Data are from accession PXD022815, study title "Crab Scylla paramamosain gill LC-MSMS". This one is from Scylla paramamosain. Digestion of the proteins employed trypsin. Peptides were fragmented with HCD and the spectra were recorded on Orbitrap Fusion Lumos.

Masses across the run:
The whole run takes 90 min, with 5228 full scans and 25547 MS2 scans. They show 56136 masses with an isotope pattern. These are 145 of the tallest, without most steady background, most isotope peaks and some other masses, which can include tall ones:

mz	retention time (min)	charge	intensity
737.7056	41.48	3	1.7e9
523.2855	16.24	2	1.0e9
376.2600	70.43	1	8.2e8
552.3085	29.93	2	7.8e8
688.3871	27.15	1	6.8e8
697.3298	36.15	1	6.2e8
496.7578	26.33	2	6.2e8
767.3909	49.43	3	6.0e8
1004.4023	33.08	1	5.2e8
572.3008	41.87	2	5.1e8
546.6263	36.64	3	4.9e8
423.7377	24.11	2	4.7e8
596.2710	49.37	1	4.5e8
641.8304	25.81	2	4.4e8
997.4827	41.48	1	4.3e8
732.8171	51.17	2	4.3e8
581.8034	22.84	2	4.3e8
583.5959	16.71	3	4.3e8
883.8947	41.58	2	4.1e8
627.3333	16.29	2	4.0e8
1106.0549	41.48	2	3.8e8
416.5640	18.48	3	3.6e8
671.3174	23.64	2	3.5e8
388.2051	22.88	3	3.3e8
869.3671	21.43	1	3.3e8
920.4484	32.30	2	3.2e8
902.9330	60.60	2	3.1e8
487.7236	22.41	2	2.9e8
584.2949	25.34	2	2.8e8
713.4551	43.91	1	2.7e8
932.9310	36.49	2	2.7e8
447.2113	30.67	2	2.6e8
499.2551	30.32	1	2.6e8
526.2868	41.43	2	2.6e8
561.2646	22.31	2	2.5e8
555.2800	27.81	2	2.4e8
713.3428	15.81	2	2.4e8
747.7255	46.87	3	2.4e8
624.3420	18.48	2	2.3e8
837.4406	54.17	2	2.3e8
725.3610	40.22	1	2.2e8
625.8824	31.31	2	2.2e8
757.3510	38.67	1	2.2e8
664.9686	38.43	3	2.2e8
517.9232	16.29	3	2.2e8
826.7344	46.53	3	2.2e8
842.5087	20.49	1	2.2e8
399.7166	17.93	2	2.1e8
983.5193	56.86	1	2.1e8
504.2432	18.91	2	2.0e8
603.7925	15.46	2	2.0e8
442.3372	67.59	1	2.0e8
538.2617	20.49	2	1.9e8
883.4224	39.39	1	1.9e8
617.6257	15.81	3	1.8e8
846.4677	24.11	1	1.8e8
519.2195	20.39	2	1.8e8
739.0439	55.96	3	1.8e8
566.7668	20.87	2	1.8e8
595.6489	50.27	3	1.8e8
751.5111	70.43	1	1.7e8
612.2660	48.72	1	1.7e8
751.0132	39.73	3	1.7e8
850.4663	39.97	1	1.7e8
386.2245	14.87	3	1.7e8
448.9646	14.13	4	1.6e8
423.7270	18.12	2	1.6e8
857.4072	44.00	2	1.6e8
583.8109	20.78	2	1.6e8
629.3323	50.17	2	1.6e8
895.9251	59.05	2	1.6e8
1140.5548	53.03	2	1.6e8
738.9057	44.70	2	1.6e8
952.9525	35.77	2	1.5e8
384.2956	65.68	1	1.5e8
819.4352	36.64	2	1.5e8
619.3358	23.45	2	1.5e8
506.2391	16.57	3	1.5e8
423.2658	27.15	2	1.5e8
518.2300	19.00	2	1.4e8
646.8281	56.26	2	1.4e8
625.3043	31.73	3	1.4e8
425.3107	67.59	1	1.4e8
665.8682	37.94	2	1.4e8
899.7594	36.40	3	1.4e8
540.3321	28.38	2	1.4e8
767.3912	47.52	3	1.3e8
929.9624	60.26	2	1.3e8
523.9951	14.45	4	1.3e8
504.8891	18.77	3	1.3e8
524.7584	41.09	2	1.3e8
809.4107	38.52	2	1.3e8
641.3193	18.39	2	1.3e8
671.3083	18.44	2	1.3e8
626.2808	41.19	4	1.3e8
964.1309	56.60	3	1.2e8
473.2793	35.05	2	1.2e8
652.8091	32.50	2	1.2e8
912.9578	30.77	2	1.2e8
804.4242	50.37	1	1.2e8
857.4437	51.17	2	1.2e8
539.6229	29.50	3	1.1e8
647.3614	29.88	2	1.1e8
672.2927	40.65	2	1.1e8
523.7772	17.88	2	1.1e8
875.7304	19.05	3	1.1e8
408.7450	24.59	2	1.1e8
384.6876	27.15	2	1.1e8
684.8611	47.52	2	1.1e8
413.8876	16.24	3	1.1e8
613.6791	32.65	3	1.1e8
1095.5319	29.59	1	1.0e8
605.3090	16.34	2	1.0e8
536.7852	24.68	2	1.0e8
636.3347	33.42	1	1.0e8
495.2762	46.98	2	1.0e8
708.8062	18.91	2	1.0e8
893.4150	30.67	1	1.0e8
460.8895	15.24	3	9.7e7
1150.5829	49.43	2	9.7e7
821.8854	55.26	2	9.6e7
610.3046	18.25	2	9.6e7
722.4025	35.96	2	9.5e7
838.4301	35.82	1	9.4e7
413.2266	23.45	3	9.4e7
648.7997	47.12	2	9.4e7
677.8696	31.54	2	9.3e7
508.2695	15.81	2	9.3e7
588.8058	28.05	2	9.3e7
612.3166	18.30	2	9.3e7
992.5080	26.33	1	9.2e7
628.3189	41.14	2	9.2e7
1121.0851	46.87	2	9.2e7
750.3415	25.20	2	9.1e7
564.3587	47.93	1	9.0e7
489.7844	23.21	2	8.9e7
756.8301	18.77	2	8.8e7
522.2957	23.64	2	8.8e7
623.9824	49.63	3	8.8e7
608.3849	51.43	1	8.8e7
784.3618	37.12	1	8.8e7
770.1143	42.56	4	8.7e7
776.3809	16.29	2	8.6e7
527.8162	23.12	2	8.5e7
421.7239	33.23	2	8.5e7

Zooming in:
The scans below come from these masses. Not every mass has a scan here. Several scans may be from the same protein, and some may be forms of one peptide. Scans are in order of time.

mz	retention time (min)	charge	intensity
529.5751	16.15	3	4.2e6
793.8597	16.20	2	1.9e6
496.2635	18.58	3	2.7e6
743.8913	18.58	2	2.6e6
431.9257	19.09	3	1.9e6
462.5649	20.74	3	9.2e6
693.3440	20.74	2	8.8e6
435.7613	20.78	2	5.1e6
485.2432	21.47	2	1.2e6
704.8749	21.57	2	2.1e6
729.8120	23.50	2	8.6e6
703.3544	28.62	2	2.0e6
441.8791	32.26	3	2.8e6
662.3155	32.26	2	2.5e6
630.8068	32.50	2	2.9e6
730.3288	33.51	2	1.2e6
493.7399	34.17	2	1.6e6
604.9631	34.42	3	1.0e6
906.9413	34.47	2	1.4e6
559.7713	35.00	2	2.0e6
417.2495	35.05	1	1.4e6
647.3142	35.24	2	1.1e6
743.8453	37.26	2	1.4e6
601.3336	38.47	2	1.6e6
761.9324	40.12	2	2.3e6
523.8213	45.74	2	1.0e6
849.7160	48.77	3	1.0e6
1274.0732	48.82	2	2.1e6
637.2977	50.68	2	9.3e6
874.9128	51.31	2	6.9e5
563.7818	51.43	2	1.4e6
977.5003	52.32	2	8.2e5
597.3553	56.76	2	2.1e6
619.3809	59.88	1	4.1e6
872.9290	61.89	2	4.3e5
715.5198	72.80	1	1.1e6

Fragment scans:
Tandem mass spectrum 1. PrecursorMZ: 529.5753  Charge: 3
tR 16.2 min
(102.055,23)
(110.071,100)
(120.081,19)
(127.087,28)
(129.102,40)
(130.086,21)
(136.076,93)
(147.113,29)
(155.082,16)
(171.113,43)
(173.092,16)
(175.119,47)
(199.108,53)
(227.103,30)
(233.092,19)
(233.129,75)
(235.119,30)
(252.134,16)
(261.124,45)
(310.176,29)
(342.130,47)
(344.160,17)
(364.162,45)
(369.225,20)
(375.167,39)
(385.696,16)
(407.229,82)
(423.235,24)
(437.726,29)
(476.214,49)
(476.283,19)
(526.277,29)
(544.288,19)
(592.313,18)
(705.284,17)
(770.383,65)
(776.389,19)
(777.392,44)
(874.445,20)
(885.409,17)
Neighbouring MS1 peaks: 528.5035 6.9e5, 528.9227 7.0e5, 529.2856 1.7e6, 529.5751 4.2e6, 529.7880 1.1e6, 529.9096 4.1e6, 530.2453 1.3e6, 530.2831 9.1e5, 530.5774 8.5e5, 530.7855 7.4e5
Explained peaks: 102.055 -> E immonium, 110.071 -> H immonium, 129.102 -> y1-18, 130.086 -> y1-17, 136.076 -> Y immonium, 147.113 -> y1, 171.113 -> a2, 199.108 -> b2, 227.103 -> PE internal, 233.129 -> PY-28 internal, 235.119 -> HP internal, 261.124 -> PY internal, 310.176 -> y2, 342.130 -> PED internal, 344.160 -> b3-18, 364.162 -> PEH internal, 375.167 -> PYN internal, 385.696 -> y6(2+), 407.229 -> y3, 476.214 -> b4, 526.277 -> y4-18, 544.288 -> y4, 705.284 -> PEDPEH internal, 770.383 -> y6, 885.409 -> y7
First choice: TPYNPEDPEHPYK (prob. 99%)
Protein: Nidogen (O3P69_001683, A0AAW0V3S5)

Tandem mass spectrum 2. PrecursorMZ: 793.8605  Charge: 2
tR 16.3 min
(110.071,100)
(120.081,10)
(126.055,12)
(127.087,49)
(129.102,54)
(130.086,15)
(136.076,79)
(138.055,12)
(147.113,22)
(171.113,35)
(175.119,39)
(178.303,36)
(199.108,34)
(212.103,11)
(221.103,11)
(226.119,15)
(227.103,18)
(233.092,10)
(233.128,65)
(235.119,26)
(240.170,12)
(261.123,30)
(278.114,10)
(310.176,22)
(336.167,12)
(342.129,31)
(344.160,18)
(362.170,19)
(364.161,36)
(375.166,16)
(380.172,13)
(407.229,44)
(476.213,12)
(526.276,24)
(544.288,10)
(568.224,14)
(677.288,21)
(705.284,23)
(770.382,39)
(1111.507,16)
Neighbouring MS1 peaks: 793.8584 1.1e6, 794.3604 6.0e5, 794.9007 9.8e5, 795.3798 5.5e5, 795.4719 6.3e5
Same neutral mass as scan 1, in a different charge state and at about the same time. Shared peaks include that scan's b2, b4, y1, y2, y3, y4 and y6.
Explained peaks: 110.071 -> H immonium, 129.102 -> y1-18, 130.086 -> y1-17, 136.076 -> Y immonium, 147.113 -> y1, 171.113 -> a2, 199.108 -> b2, 212.103 -> NP internal, 227.103 -> PE internal, 233.128 -> PY-28 internal, 235.119 -> HP internal, 261.123 -> PY internal, 278.114 -> YN internal, 310.176 -> y2, 342.129 -> PED internal, 344.160 -> b3-18, 362.170 -> b3, 364.161 -> PEH internal, 375.166 -> PYN internal, 407.229 -> y3, 476.213 -> b4, 526.276 -> y4-18, 544.288 -> y4, 568.224 -> PEDPE internal, 705.284 -> PEDPEH internal, 770.382 -> y6, 1111.507 -> y9
First choice: TPYNPEDPEHPYK (prob. 99%)
Protein: Nidogen (O3P69_001683, A0AAW0V3S5)

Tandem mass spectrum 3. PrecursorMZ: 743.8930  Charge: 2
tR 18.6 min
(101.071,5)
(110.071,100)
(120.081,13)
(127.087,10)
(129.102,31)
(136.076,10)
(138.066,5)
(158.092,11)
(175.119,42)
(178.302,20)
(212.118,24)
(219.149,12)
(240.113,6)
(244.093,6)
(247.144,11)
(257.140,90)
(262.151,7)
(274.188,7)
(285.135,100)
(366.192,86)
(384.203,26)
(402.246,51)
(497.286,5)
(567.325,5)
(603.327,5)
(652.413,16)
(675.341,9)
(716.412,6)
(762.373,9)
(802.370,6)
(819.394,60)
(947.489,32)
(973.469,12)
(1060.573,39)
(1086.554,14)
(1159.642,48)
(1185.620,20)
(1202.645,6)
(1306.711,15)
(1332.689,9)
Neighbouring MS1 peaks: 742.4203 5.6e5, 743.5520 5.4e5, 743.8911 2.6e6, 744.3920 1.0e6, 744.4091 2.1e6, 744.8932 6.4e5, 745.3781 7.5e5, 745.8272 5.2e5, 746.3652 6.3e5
Explained peaks: 101.071 -> Q immonium, 110.071 -> H immonium, 120.081 -> F immonium, 158.092 -> y1-17, 175.119 -> y1, 219.149 -> FV-28 internal, 244.093 -> DQ internal, 247.144 -> FV internal, 257.140 -> a2, 274.188 -> y2, 285.135 -> b2, 366.192 -> b3-18, 384.203 -> b3, 402.246 -> y3, 497.286 -> b4, 675.341 -> y6, 762.373 -> y7, 802.370 -> y8-17, 819.394 -> y8, 973.469 -> y9-17, 1086.554 -> y10-17, 1185.620 -> y11-17, 1202.645 -> y11, 1332.689 -> y12-17
First choice: HFVLK[+43.0058]GSGTDQVR (prob. 90%)
Protein: Nidogen (O3P69_001683, A0AAW0V3S5)

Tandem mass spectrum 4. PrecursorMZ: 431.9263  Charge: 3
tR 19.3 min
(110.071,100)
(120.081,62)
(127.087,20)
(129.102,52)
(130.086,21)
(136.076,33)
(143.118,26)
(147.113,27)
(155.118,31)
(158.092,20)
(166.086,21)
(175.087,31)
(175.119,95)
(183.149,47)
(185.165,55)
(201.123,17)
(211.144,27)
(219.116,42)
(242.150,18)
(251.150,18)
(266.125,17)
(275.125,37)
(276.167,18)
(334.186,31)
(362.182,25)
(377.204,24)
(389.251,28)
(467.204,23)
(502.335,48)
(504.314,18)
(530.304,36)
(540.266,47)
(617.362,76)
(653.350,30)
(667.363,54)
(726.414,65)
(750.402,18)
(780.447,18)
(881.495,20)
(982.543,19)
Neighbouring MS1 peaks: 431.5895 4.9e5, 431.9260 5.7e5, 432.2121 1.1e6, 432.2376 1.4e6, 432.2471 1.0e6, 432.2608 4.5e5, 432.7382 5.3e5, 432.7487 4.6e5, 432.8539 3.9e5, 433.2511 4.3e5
Explained peaks: 110.071 -> H immonium, 158.092 -> y1-17, 175.119 -> y1, 185.165 -> a2, 334.186 -> y5(2+), 530.304 -> y4, 667.363 -> y5, 780.447 -> y6, 881.495 -> y7, 982.543 -> y8
First choice: VLVTTIHQNLR (prob. 99%)
Protein: DZF domain-containing protein (O3P69_015802, A0AAW0T8G4)

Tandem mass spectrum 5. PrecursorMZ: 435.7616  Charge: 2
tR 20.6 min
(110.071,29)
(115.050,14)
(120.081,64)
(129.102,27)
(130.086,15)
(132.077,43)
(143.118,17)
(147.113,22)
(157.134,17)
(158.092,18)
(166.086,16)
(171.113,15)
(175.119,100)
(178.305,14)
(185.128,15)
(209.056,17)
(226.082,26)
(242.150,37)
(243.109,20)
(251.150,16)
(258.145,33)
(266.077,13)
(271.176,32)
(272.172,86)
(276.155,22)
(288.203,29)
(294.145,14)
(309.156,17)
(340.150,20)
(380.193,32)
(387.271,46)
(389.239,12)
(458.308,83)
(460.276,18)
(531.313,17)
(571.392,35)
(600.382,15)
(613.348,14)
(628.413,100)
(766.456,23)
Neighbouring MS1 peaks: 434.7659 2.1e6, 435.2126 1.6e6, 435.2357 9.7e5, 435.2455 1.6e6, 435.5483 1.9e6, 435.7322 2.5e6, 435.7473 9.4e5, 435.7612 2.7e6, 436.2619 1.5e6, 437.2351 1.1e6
Explained peaks: 143.118 -> GL-28 internal, 157.134 -> LA-28 internal, 158.092 -> y1-17, 171.113 -> GL internal, 175.119 -> y1, 185.128 -> LA internal, 226.082 -> b2-17, 242.150 -> GLA internal, 243.109 -> b2, 271.176 -> y2-17, 288.203 -> y2, 387.271 -> y3, 458.308 -> y4, 571.392 -> y5, 628.413 -> y6
First choice: NQGLAVLR (prob. 99%)
Protein: Nidogen (O3P69_001683, A0AAW0V3S5)

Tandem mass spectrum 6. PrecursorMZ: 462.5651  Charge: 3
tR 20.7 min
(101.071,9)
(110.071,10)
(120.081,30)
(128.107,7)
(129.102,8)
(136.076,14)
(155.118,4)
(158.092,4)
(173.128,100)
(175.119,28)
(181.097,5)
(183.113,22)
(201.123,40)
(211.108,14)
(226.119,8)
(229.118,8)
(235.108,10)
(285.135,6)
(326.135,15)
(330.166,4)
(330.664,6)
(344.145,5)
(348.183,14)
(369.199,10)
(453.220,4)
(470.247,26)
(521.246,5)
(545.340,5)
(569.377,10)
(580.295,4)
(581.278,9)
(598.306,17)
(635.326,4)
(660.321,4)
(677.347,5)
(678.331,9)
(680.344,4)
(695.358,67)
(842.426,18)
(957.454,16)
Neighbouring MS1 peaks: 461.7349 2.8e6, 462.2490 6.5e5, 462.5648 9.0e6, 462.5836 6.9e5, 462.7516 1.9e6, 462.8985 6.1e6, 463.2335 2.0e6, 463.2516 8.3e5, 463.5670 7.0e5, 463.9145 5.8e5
Explained peaks: 101.071 -> Q immonium, 110.071 -> H immonium, 120.081 -> F immonium, 158.092 -> y1-17, 173.128 -> a2, 175.119 -> y1, 183.113 -> b2-18, 201.123 -> b2, 211.108 -> VE-18 internal, 226.119 -> PQ internal, 229.118 -> VE internal, 326.135 -> EVD-18 internal, 330.166 -> b3, 344.145 -> EVD internal, 348.183 -> y6(2+), 369.199 -> y3, 453.220 -> y4-17, 470.247 -> y4, 521.246 -> PQTGH internal, 580.295 -> y5-18, 581.278 -> y5-17, 598.306 -> y5, 677.347 -> y6-18, 678.331 -> y6-17, 695.358 -> y6, 842.426 -> y7, 957.454 -> y8
First choice: TVEVDFPQTGHR (prob. 99%)
Protein: Nidogen (O3P69_001683, A0AAW0V3S5)

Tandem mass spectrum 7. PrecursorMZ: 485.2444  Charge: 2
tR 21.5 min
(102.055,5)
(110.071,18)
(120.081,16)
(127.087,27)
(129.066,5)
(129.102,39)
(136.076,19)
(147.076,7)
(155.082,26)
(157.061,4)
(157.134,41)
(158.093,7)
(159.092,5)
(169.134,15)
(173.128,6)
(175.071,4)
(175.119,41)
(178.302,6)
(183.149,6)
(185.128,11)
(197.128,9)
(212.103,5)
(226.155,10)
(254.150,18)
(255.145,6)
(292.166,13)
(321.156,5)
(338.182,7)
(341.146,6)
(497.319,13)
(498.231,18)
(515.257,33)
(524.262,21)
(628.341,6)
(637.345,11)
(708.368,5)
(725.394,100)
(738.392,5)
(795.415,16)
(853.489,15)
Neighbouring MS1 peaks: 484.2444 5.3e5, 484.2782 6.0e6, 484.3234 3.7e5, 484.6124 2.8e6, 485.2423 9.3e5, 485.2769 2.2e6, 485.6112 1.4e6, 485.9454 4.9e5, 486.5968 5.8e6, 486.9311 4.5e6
Explained peaks: 136.076 -> Y immonium, 147.076 -> a2, 157.061 -> b2-18, 158.093 -> y1-17, 159.092 -> W immonium, 175.071 -> b2, 175.119 -> y1, 321.156 -> y2-17, 338.182 -> y2, 524.262 -> y3, 637.345 -> y4, 738.392 -> y5, 795.415 -> y6
First choice: SSGTIWYR (prob. 99%)
Protein: Nidogen (O3P69_001683, A0AAW0V3S5)

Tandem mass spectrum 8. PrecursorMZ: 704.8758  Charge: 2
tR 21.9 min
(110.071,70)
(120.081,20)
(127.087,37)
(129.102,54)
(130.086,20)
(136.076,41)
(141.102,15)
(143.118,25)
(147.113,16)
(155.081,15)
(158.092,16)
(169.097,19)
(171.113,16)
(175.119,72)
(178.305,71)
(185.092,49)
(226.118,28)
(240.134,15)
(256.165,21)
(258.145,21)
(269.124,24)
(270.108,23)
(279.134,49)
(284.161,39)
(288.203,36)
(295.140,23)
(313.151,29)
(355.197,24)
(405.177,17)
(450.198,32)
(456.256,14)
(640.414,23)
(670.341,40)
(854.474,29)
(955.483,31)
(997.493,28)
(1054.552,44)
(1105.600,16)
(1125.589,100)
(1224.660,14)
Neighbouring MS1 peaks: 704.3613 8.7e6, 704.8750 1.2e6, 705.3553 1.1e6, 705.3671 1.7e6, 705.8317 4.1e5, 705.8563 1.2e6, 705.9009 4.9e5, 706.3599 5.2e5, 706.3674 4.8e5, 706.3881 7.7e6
Explained peaks: 129.102 -> y1-18, 130.086 -> y1-17, 147.113 -> y1, 185.092 -> b2, 256.165 -> a3, 258.145 -> y2-18, 284.161 -> b3, 355.197 -> b4, 456.256 -> AVER internal, 670.341 -> y6, 955.483 -> y8, 1054.552 -> y9, 1125.589 -> y10, 1224.660 -> y11
First choice: [+42.0106]-AAVAVERPPAEEK (prob. 99%)
Protein: Septin (V9I2Z6)

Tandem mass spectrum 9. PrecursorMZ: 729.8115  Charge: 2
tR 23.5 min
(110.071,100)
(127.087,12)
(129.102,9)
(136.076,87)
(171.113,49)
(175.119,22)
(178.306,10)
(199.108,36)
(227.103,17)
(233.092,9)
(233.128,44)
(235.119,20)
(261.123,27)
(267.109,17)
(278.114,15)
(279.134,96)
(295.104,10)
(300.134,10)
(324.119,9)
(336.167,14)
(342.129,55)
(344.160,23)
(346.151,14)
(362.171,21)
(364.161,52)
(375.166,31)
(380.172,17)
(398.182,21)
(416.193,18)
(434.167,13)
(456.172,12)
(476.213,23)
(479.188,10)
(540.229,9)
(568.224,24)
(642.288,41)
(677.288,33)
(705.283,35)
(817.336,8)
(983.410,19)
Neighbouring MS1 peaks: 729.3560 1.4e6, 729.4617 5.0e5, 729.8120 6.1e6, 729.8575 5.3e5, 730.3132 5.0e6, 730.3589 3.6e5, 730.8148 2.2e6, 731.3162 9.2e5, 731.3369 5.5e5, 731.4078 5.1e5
Relative to scan 1, this peptide measures about 128.10 Da lighter. The peaks in common include scan 1's b2 and b4. Shifted by that mass: scan 1's y3 to 279.134 (y2 here), y4 to 416.193 (y3 here), y6 to 642.288 (y5 here).
Explained peaks: 110.071 -> H immonium, 136.076 -> Y immonium, 171.113 -> a2, 199.108 -> b2, 227.103 -> PE internal, 235.119 -> HP internal, 261.123 -> y2-18, 267.109 -> EH internal, 278.114 -> YN internal, 279.134 -> y2, 324.119 -> PED-18 internal, 342.129 -> PED internal, 344.160 -> b3-18, 346.151 -> PEH-18 internal, 362.171 -> b3, 364.161 -> PEH internal, 375.166 -> PYN internal, 398.182 -> y3-18, 416.193 -> y3, 456.172 -> NPED internal, 476.213 -> b4, 479.188 -> DPEH internal, 540.229 -> y9-18(2+), 568.224 -> PEDPE internal, 642.288 -> y5, 705.283 -> PEDPEH internal, 817.336 -> b7, 983.410 -> y8
First choice: TPYNPEDPEHPY (prob. 99%)
Protein: Nidogen (O3P69_001683, A0AAW0V3S5)

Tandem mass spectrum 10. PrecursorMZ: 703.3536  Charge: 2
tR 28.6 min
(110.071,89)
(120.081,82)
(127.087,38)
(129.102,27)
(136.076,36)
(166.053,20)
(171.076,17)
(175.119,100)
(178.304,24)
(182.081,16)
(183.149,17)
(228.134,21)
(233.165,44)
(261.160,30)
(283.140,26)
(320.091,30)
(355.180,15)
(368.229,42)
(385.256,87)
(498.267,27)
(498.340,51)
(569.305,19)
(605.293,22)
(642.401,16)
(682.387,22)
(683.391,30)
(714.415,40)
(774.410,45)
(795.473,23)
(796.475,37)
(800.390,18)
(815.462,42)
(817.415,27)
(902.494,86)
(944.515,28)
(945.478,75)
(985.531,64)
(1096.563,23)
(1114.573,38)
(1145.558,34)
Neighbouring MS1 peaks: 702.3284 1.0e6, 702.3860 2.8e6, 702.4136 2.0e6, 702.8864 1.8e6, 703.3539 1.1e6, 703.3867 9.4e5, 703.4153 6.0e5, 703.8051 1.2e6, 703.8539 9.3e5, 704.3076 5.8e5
Explained peaks: 175.119 -> y1, 228.134 -> b3, 368.229 -> y3-17, 385.256 -> y3, 498.340 -> y4, 714.415 -> y6, 815.462 -> y7, 902.494 -> y8, 985.531 -> y9-64, 1114.573 -> y10-64
First choice: GGIEM[+15.9949]STSEIPIR (prob. 99%)
Protein: Eukaryotic translation initiation factor 2 subunit 1 (O3P69_012163, A0AAW0TBZ8)

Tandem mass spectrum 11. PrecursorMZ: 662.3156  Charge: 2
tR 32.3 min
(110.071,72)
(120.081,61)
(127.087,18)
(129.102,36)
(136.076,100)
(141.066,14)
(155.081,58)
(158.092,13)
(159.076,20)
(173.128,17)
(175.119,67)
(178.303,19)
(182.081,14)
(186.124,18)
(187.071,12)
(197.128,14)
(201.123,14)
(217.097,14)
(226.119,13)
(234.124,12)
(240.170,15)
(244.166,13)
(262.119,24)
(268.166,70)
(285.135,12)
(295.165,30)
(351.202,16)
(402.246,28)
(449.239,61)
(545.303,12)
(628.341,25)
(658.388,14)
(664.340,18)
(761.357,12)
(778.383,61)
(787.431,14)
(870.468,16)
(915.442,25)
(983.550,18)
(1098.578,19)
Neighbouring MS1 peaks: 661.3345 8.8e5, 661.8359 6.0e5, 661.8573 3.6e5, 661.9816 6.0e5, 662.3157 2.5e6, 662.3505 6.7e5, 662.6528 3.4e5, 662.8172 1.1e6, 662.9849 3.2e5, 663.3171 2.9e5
Explained peaks: 110.071 -> H immonium, 120.081 -> F immonium, 158.092 -> y1-17, 175.119 -> y1, 234.124 -> a2, 262.119 -> b2, 402.246 -> y3, 664.340 -> y5, 761.357 -> y6-17, 778.383 -> y6, 915.442 -> y7
First choice: FNFHNFDNLR (prob. 99%)
Protein: glutaminase (O3P69_016770, A0AAW0SZF9)

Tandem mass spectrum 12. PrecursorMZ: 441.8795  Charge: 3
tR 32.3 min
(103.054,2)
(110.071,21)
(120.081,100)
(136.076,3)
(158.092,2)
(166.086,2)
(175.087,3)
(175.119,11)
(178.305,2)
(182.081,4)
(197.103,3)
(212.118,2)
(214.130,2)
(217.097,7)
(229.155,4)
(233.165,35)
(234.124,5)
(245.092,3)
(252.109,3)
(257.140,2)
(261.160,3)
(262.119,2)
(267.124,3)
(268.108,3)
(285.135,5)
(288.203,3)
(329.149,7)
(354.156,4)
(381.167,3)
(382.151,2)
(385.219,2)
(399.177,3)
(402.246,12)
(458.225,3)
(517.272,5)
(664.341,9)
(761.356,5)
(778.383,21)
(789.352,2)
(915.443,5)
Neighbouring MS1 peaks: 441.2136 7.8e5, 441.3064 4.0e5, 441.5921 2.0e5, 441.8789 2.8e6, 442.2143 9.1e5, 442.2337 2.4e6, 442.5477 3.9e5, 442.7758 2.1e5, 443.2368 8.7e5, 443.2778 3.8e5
The same neutral mass as scan 11, in a different charge state and at about the same time. The peaks in common include that scan's b2, y1, y3, y5, y6 and y7.
Explained peaks: 110.071 -> H immonium, 120.081 -> F immonium, 158.092 -> y1-17, 175.119 -> y1, 234.124 -> a2, 245.092 -> b2-17, 252.109 -> HN internal, 257.140 -> FH-28 internal, 262.119 -> b2, 285.135 -> FH internal, 288.203 -> y2, 385.219 -> y3-17, 399.177 -> NFH internal, 402.246 -> y3, 458.225 -> y7(2+), 517.272 -> y4, 664.341 -> y5, 761.356 -> y6-17, 778.383 -> y6, 789.352 -> b6-18, 915.443 -> y7
First choice: FNFHNFDNLR (prob. 99%)
Protein: glutaminase (O3P69_016770, A0AAW0SZF9)

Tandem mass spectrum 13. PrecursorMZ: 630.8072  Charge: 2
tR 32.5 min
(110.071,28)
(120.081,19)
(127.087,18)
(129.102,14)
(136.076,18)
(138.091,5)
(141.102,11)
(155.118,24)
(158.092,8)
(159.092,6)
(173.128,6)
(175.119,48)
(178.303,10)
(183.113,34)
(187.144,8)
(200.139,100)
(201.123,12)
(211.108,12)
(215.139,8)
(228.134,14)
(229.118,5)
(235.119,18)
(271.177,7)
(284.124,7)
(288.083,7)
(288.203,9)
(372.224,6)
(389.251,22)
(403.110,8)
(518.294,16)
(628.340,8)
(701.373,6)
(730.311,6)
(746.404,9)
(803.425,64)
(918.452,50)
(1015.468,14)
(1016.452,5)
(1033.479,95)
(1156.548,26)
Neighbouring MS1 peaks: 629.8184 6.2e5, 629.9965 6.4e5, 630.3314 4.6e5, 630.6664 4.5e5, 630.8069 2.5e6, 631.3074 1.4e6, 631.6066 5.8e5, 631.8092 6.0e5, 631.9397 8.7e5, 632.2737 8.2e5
Explained peaks: 158.092 -> y1-17, 175.119 -> y1, 187.144 -> TL-28 internal, 200.139 -> a2, 201.123 -> LD-28 internal, 211.108 -> b2-17, 215.139 -> TL internal, 228.134 -> b2, 229.118 -> LD internal, 271.177 -> y2-17, 288.083 -> DDG internal, 288.203 -> y2, 372.224 -> y3-17, 389.251 -> y3, 403.110 -> DDGD internal, 518.294 -> y4, 746.404 -> y6, 803.425 -> y7, 918.452 -> y8, 1015.468 -> y9-18, 1016.452 -> y9-17, 1033.479 -> y9
First choice: NLDDGDLETLR (prob. 99%)
Protein: Nidogen (O3P69_001683, A0AAW0V3S5)

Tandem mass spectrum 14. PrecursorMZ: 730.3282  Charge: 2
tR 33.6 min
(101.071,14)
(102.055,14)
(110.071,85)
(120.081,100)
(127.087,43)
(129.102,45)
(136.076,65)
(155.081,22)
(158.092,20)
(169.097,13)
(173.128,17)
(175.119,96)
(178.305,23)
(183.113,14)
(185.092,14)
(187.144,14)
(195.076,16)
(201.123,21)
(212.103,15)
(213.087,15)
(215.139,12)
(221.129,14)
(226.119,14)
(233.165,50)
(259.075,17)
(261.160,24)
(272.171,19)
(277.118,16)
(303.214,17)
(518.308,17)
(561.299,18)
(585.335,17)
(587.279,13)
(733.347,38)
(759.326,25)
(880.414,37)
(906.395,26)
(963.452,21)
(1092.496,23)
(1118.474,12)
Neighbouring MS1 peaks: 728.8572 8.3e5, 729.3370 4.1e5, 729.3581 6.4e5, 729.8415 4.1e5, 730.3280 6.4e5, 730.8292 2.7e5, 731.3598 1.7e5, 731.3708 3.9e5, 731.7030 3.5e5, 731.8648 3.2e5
Explained peaks: no assignments
First choice: unknown

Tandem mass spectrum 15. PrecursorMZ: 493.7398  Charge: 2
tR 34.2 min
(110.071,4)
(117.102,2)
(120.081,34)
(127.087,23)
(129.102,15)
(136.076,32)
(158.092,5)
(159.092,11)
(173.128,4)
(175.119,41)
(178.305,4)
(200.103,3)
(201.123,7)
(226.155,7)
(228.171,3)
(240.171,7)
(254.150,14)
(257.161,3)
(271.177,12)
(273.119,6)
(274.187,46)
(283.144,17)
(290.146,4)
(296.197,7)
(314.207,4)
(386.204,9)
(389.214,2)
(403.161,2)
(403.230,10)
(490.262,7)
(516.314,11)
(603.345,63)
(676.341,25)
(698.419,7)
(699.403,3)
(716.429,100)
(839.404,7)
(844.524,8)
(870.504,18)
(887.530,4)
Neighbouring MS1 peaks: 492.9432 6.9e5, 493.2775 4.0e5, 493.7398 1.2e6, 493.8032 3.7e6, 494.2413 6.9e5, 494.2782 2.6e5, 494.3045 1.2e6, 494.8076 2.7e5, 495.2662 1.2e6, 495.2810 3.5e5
Explained peaks: 120.081 -> F immonium, 136.076 -> Y immonium, 158.092 -> y1-17, 159.092 -> W immonium, 175.119 -> y1, 257.161 -> y2-17, 274.187 -> y2, 283.144 -> a2, 389.214 -> y3, 403.161 -> WTD internal, 490.262 -> y4, 676.341 -> y5, 839.404 -> y6
First choice: FYWTDVR (prob. 95%)
Protein: Nidogen (O3P69_001683, A0AAW0V3S5)

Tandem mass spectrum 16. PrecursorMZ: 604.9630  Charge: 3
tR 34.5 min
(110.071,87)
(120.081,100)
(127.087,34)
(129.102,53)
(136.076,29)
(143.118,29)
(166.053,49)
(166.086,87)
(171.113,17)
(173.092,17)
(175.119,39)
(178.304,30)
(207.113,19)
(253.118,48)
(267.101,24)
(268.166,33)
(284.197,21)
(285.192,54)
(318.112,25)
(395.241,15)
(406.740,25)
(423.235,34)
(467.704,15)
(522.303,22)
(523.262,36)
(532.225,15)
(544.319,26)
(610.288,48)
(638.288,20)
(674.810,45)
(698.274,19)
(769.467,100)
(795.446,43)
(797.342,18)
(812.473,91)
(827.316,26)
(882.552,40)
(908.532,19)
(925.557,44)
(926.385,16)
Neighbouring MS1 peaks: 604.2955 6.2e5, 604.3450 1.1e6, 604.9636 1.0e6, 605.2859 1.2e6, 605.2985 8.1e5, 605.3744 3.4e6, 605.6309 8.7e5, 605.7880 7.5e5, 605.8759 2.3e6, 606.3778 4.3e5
Explained peaks: 110.071 -> H immonium, 120.081 -> F immonium, 166.086 -> y1, 173.092 -> b2, 253.118 -> y2, 268.166 -> b3-18, 395.241 -> a4, 423.235 -> b4, 522.303 -> b5, 610.288 -> b12(2+), 674.810 -> b13(2+)
First choice: TALHVATSEGHDEIVSF (prob. 90%)
Protein: glutaminase (O3P69_016770, A0AAW0SZF9)

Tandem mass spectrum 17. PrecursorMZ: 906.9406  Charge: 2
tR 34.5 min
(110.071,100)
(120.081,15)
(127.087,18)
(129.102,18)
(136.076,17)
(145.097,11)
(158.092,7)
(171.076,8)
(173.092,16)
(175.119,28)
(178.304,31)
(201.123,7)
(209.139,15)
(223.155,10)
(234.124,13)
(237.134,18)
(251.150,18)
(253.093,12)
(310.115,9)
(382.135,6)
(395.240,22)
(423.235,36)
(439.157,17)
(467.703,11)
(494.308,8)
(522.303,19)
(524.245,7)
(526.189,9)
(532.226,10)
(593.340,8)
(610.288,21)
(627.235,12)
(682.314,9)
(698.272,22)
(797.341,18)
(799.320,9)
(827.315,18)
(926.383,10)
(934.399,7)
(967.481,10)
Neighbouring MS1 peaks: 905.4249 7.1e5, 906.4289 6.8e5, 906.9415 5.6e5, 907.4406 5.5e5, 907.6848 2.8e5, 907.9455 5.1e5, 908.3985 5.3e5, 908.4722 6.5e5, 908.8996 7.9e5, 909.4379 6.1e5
Same neutral mass as scan 16, at another charge and at about the same time. The peaks in common include that scan's b2, b4, b5 and b12(2+).
Explained peaks: 110.071 -> H immonium, 120.081 -> F immonium, 145.097 -> a2, 173.092 -> b2, 310.115 -> GHD internal, 382.135 -> HDE internal, 395.240 -> a4, 423.235 -> b4, 439.157 -> EGHD internal, 494.308 -> a5, 522.303 -> b5, 593.340 -> b6, 610.288 -> b12(2+), 967.481 -> b10
First choice: TALHVATSEGHDEIVSF (prob. 70%); something unlisted (prob. 30%)
Protein: glutaminase (O3P69_016770, A0AAW0SZF9), if the peptide is right

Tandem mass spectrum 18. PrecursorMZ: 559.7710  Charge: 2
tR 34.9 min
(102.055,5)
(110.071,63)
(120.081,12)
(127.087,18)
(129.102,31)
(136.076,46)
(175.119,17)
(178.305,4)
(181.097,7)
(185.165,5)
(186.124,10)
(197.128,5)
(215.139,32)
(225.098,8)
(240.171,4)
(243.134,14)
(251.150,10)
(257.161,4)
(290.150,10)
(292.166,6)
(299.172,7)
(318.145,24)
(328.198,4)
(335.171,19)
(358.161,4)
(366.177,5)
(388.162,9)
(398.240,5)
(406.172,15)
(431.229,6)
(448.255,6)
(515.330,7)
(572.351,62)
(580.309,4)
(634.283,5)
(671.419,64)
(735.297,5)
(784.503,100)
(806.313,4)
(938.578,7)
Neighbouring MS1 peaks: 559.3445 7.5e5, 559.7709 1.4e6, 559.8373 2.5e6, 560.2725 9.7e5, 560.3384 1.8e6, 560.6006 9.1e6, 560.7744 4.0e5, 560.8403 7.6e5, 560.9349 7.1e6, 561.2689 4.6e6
Explained peaks: 102.055 -> E immonium, 110.071 -> H immonium, 136.076 -> Y immonium, 215.139 -> a2, 243.134 -> b2, 358.161 -> ELD internal, 366.177 -> DLH internal, 388.162 -> y3-18, 406.172 -> y3, 634.283 -> y5
First choice: LEELDLHSY (prob. 45%); something unlisted (prob. 55%)
Protein: Nidogen (O3P69_001683, A0AAW0V3S5), if the peptide is right

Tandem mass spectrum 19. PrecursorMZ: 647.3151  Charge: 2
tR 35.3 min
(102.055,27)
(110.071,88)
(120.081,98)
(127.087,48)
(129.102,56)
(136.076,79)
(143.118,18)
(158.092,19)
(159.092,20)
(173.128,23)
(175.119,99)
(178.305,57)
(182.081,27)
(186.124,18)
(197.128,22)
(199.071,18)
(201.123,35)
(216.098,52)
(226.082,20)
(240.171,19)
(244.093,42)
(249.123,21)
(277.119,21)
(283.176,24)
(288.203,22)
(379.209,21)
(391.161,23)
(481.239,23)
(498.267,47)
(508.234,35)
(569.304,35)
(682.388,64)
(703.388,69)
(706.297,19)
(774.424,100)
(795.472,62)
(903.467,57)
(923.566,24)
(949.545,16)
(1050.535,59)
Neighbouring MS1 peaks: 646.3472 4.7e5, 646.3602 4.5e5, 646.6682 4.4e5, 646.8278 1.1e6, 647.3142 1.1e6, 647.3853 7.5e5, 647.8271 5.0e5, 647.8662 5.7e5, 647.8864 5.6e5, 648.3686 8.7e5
Explained peaks: 102.055 -> E immonium, 120.081 -> F immonium, 158.092 -> y1-17, 175.119 -> y1, 216.098 -> a2, 226.082 -> b2-18, 244.093 -> b2, 249.123 -> EF-28 internal, 277.119 -> EF internal, 379.209 -> y3, 391.161 -> b3, 703.388 -> y7, 774.424 -> y8, 903.467 -> y9, 1050.535 -> y10
First choice: NEFEAGPGIGFR (prob. 99%)
Protein: Fibronectin type-III domain-containing protein (O3P69_016836, A0AAW0SYI4)

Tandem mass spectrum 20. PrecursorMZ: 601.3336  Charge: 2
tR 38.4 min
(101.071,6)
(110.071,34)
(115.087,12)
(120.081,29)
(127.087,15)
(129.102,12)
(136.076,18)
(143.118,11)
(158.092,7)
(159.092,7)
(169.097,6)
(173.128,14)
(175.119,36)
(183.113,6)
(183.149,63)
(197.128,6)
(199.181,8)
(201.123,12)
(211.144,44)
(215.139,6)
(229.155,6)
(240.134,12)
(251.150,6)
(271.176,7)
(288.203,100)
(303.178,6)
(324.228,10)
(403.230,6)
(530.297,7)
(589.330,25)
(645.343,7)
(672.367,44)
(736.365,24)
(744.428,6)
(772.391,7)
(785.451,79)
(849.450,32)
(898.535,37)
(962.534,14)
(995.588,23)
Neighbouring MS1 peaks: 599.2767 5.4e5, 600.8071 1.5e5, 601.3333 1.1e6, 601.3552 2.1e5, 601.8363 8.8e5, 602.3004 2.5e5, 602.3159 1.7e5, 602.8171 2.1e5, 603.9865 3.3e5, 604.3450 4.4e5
Explained peaks: 115.087 -> a2, 158.092 -> y1-17, 175.119 -> y1, 240.134 -> b3, 271.176 -> y2-17, 288.203 -> y2, 324.228 -> PLL internal, 403.230 -> y3, 530.297 -> y9(2+), 589.330 -> y5, 672.367 -> y6-64, 736.365 -> y6, 785.451 -> y7-64, 849.450 -> y7, 898.535 -> y8-64, 962.534 -> y8, 995.588 -> y9-64
First choice: AAPLLM[+15.9949]SVDLR (prob. 98%)
Protein: Alpha-galactosidase (O3P69_012540, A0AAW0SID6)

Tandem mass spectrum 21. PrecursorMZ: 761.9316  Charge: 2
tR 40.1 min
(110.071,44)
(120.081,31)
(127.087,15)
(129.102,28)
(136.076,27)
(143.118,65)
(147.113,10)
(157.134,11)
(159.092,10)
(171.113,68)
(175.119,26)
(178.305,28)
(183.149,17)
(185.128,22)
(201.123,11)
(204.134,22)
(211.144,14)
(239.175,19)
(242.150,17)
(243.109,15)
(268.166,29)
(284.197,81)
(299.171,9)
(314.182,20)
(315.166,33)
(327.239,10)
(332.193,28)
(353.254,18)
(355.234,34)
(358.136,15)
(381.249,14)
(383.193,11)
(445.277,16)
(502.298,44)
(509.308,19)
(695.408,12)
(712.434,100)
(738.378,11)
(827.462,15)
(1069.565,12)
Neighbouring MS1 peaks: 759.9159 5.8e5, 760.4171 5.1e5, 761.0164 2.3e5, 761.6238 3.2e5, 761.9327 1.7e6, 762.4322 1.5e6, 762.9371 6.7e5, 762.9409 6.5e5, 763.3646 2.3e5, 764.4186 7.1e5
Explained peaks: 129.102 -> y1-18, 143.118 -> a2, 147.113 -> y1, 157.134 -> IA-28 internal, 171.113 -> b2, 183.149 -> PL-28 internal, 185.128 -> IA internal, 204.134 -> y2, 211.144 -> PL internal, 242.150 -> LQ internal, 243.109 -> NQ internal, 268.166 -> PLG internal, 284.197 -> b3, 299.171 -> GLQ internal, 314.182 -> y3-18, 315.166 -> y3-17, 327.239 -> a4, 332.193 -> y3, 355.234 -> b4, 358.136 -> NQD internal, 381.249 -> PLGL internal, 383.193 -> DPLG internal, 445.277 -> y4, 502.298 -> y5, 509.308 -> PLGLQ internal, 695.408 -> y7-17, 712.434 -> y7, 827.462 -> y8, 1069.565 -> y10
First choice: AVIAVNQDPLGLQGK (prob. 99%)
Protein: Alpha-galactosidase (O3P69_012540, A0AAW0SID6)

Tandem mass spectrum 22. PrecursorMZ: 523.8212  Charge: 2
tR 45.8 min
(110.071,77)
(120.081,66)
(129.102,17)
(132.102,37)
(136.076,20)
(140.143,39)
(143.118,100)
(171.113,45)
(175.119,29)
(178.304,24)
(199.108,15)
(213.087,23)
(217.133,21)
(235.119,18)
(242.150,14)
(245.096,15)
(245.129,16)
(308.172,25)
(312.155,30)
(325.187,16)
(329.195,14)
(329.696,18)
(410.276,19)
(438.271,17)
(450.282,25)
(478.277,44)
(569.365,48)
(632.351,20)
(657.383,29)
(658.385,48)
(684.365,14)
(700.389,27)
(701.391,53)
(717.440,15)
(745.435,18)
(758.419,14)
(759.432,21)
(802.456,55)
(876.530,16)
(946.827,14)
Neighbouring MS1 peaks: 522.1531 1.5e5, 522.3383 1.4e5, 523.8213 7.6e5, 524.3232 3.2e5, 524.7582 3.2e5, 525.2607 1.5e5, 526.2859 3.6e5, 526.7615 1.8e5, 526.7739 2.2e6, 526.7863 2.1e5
Explained peaks: 110.071 -> H immonium, 132.102 -> y1, 143.118 -> a2, 171.113 -> b2, 235.119 -> HP internal, 242.150 -> b3, 308.172 -> AVH internal, 325.187 -> PGLG internal, 438.271 -> PGLGL internal, 450.282 -> a5, 478.277 -> b5, 569.365 -> y6, 632.351 -> b7, 717.440 -> a8, 745.435 -> b8, 802.456 -> b9, 876.530 -> y9
First choice: GIAVHPGLGLL (prob. 99%)
Protein: Nidogen (O3P69_001683, A0AAW0V3S5)

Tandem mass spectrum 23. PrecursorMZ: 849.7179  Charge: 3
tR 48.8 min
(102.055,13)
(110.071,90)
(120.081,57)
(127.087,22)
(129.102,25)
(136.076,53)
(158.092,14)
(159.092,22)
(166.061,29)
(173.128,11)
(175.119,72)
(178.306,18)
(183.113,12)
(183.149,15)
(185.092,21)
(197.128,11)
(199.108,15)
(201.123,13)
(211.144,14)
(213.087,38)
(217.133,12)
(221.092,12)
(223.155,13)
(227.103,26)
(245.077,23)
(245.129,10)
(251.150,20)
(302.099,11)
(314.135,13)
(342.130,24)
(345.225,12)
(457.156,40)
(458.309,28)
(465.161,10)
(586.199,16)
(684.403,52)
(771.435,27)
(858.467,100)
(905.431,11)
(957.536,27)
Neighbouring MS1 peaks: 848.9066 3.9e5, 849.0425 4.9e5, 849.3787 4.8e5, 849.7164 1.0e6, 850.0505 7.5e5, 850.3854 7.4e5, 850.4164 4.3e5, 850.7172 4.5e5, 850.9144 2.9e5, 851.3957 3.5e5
Explained peaks: 102.055 -> E immonium, 136.076 -> Y immonium, 158.092 -> y1-17, 175.119 -> y1, 221.092 -> b2, 302.099 -> GED internal, 314.135 -> SPE internal, 342.130 -> PDE internal, 345.225 -> y3, 457.156 -> PDED internal, 458.309 -> y4, 465.161 -> b4, 586.199 -> PDEDE internal, 684.403 -> y6, 771.435 -> y7, 858.467 -> y8, 957.536 -> y9
First choice: YGEDAGDSPLPDEDEVSSPEIGLR (prob. 90%)
Protein: Nidogen (O3P69_001683, A0AAW0V3S5)

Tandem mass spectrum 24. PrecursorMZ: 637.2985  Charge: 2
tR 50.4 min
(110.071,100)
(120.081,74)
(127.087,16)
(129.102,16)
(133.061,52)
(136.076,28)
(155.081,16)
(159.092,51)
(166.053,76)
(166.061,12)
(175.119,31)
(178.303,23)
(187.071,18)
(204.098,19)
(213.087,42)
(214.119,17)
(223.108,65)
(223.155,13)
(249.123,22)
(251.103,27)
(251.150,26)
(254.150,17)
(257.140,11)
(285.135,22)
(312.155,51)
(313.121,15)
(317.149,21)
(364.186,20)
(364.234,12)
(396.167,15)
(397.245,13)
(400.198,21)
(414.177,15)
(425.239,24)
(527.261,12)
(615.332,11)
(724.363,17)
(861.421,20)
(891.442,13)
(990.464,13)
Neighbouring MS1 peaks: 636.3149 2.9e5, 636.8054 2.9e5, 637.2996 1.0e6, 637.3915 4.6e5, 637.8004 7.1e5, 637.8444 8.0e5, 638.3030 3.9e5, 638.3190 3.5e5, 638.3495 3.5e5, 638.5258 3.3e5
Explained peaks: no assignments
First choice: unidentified

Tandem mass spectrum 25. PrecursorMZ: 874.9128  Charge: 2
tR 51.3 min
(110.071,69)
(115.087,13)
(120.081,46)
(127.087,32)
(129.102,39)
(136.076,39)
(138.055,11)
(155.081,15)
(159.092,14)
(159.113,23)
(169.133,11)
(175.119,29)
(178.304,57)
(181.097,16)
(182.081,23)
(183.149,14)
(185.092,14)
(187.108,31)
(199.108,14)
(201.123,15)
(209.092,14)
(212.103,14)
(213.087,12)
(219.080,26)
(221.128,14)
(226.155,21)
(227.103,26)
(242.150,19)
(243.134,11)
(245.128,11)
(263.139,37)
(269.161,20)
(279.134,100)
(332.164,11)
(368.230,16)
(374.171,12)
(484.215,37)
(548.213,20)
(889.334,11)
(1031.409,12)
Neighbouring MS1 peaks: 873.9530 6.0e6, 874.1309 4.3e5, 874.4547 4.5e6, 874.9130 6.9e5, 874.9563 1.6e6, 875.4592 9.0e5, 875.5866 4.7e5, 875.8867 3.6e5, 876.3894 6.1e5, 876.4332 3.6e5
Explained peaks: no assignments
First choice: no confident match

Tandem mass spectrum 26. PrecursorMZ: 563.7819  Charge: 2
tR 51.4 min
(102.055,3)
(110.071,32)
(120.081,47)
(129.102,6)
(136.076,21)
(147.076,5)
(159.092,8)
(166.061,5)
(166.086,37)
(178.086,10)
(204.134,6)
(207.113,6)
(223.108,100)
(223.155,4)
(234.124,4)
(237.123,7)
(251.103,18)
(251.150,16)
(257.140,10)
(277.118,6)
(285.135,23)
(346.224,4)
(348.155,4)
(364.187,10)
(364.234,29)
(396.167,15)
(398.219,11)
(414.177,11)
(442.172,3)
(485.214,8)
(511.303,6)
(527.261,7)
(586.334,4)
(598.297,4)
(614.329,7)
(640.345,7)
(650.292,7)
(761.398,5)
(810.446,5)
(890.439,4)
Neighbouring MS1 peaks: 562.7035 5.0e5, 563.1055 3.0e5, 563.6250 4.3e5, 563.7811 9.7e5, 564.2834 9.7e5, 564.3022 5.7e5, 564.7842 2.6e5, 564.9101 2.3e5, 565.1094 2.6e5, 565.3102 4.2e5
Explained peaks: 102.055 -> E immonium, 110.071 -> H immonium, 120.081 -> F immonium, 136.076 -> Y immonium, 166.086 -> y1, 223.108 -> a2, 223.155 -> IH-28 internal, 237.123 -> y2, 251.103 -> b2, 251.150 -> IH internal, 257.140 -> HF-28 internal, 277.118 -> FE internal, 285.135 -> HF internal, 348.155 -> y3-18, 364.187 -> b3, 364.234 -> IIH internal, 396.167 -> HFE-18 internal, 398.219 -> IHF internal, 414.177 -> HFE internal, 485.214 -> HFEA internal, 511.303 -> IIHF internal, 527.261 -> IHFE internal, 586.334 -> a5, 614.329 -> b5, 650.292 -> y5, 761.398 -> b6, 890.439 -> b7
First choice: SYIIHFEAF (prob. 99%)
Protein: Nidogen (O3P69_001683, A0AAW0V3S5)

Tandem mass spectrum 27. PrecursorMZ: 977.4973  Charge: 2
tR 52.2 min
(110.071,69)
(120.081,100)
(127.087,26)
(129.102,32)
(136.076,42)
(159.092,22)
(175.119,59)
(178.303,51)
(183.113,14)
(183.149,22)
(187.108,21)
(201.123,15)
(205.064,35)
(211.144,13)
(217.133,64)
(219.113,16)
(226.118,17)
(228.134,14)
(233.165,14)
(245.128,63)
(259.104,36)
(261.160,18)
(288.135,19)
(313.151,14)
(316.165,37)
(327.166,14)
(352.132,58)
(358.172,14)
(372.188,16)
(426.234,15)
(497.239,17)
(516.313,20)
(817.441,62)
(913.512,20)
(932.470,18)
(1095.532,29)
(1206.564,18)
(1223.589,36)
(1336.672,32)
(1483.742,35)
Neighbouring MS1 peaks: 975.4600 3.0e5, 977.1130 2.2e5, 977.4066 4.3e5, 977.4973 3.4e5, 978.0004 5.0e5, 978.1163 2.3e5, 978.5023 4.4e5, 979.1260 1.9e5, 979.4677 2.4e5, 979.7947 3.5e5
Explained peaks: 120.081 -> F immonium, 136.076 -> Y immonium, 175.119 -> y1, 187.108 -> b2, 226.118 -> b3-18, 228.134 -> NI internal, 233.165 -> IF-28 internal, 259.104 -> SGN internal, 261.160 -> IF internal, 358.172 -> b4, 372.188 -> SGNI internal, 516.313 -> y4, 817.441 -> y7, 932.470 -> y8, 1095.532 -> y9, 1206.564 -> y10-17, 1223.589 -> y10, 1336.672 -> y11, 1483.742 -> y12
First choice: VSGNIFIQYDATEEIVR (prob. 99%)
Protein: Nidogen (O3P69_001683, A0AAW0V3S5)

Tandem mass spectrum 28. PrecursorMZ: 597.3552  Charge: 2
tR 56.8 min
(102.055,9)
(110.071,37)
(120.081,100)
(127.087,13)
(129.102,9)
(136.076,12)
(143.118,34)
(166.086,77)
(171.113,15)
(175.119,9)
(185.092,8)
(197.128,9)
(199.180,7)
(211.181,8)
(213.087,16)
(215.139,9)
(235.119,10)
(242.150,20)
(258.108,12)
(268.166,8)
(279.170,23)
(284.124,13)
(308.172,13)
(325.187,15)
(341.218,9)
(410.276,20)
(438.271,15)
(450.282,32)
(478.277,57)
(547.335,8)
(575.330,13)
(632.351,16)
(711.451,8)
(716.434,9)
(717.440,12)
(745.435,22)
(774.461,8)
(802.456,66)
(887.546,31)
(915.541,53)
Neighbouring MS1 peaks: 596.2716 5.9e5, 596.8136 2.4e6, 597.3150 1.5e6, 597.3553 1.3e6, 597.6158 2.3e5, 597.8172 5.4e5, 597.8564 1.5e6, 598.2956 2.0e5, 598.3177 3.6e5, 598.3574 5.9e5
Against scan 22, the neutral mass is about 147.07 Da heavier. Shared peaks include that scan's b2, b3, b5, b7, b8 and b9. Moved by the same mass: scan 22's y1 to 279.170 (y2 here), y6 to 716.434 (y7 here).
Explained peaks: 110.071 -> H immonium, 120.081 -> F immonium, 143.118 -> a2, 166.086 -> y1, 171.113 -> b2, 235.119 -> HP internal, 242.150 -> b3, 268.166 -> PGL internal, 279.170 -> y2, 308.172 -> AVH internal, 325.187 -> PGLG internal, 341.218 -> b4, 438.271 -> PGLGL internal, 450.282 -> a5, 478.277 -> b5, 547.335 -> a6, 575.330 -> b6, 632.351 -> b7, 716.434 -> y7, 717.440 -> a8, 745.435 -> b8, 774.461 -> a9, 802.456 -> b9, 887.546 -> a10, 915.541 -> b10
First choice: GIAVHPGLGLLF (prob. 99%)
Protein: Nidogen (O3P69_001683, A0AAW0V3S5)

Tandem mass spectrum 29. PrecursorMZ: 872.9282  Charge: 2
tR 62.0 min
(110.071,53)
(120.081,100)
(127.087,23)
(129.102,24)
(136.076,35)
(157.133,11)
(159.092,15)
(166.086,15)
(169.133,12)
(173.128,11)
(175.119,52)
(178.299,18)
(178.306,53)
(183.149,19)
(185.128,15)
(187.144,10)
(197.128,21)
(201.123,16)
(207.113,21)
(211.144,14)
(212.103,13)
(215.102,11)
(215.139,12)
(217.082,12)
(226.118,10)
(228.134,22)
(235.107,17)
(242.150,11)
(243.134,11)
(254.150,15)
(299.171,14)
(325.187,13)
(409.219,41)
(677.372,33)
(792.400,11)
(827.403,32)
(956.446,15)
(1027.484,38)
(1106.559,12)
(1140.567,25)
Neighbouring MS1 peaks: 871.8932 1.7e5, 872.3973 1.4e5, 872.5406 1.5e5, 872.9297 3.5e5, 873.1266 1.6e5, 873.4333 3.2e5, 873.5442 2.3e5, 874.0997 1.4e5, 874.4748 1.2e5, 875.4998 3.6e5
Explained peaks: 120.081 -> F immonium, 175.119 -> y1, 409.219 -> y3, 827.403 -> y7, 956.446 -> y8, 1027.484 -> y9, 1140.567 -> y10
First choice: AGFTDLLAEGFVDSFR (prob. 90%)
Protein: DNA repair nuclease/redox regulator APEX1 (O3P69_013160, A0AAW0U3I9)

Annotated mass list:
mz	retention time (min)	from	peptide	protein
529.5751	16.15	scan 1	TPYNPEDPEHPYK	Nidogen (A0AAW0V3S5)
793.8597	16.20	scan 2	TPYNPEDPEHPYK	Nidogen (A0AAW0V3S5)
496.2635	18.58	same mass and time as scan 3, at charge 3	HFVLK[+43.0058]GSGTDQVR	Nidogen (A0AAW0V3S5)
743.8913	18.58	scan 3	HFVLK[+43.0058]GSGTDQVR	Nidogen (A0AAW0V3S5)
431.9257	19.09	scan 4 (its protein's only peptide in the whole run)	VLVTTIHQNLR	DZF domain-containing protein (A0AAW0T8G4) (rests on one peptide)
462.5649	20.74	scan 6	TVEVDFPQTGHR	Nidogen (A0AAW0V3S5)
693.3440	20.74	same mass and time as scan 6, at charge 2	TVEVDFPQTGHR	Nidogen (A0AAW0V3S5)
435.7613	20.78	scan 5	NQGLAVLR	Nidogen (A0AAW0V3S5)
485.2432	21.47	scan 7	SSGTIWYR	Nidogen (A0AAW0V3S5)
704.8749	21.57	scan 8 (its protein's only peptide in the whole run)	[+42.0106]-AAVAVERPPAEEK	Septin (V9I2Z6) (rests on one peptide)
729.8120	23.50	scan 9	TPYNPEDPEHPY	Nidogen (A0AAW0V3S5)
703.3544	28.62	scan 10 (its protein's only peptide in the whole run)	GGIEM[+15.9949]STSEIPIR	Eukaryotic translation initiation factor 2 subunit 1 (A0AAW0TBZ8) (rests on one peptide)
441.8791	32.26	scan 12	FNFHNFDNLR	glutaminase (A0AAW0SZF9)
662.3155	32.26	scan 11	FNFHNFDNLR	glutaminase (A0AAW0SZF9)
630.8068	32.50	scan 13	NLDDGDLETLR	Nidogen (A0AAW0V3S5)
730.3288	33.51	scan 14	no label	-
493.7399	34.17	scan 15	FYWTDVR	Nidogen (A0AAW0V3S5)
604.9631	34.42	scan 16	TALHVATSEGHDEIVSF	glutaminase (A0AAW0SZF9)
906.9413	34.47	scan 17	TALHVATSEGHDEIVSF (uncertain)	glutaminase (A0AAW0SZF9), if the peptide is right
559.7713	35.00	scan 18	LEELDLHSY (only a guess)	Nidogen (A0AAW0V3S5), if the peptide is right
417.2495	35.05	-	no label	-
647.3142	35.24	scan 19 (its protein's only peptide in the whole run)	NEFEAGPGIGFR	Fibronectin type-III domain-containing protein (A0AAW0SYI4) (rests on one peptide)
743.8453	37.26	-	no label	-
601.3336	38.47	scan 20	AAPLLM[+15.9949]SVDLR	Alpha-galactosidase (A0AAW0SID6)
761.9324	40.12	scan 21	AVIAVNQDPLGLQGK	Alpha-galactosidase (A0AAW0SID6)
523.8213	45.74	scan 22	GIAVHPGLGLL	Nidogen (A0AAW0V3S5)
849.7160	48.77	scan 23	YGEDAGDSPLPDEDEVSSPEIGLR	Nidogen (A0AAW0V3S5)
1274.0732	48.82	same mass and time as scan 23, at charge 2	YGEDAGDSPLPDEDEVSSPEIGLR	Nidogen (A0AAW0V3S5)
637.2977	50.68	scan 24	no label	-
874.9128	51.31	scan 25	no label	-
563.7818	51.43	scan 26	SYIIHFEAF	Nidogen (A0AAW0V3S5)
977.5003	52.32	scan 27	VSGNIFIQYDATEEIVR	Nidogen (A0AAW0V3S5)
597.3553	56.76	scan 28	GIAVHPGLGLLF	Nidogen (A0AAW0V3S5)
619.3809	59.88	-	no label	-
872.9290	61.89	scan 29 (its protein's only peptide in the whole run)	AGFTDLLAEGFVDSFR	DNA repair nuclease/redox regulator APEX1 (A0AAW0U3I9) (rests on one peptide)
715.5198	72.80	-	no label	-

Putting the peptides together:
- Scans 1, 2, 3, 5, 6, 7, 9, 13, 15, 22, 23, 26, 27 and 28: 13 peptides of Nidogen (O3P69_001683, A0AAW0V3S5). These scans cover residues 32-55, 108-115, 216-228, 397-408, 494-504, 507-523, 758-770, 1287-1294, 1304-1312, 1327-1333 and 1404-1415 of its 1592 residues. Scan 18 may belong here too.
- Scans 11, 12 and 16: 2 peptides of glutaminase (O3P69_016770, A0AAW0SZF9). These scans cover residues 894-903 and 958-974 of its 1044 residues. Scan 17 may belong here too.
- Scans 20 and 21: 2 peptides of Alpha-galactosidase (O3P69_012540, A0AAW0SID6). These scans cover residues 95-105 and 119-133 of its 262 residues.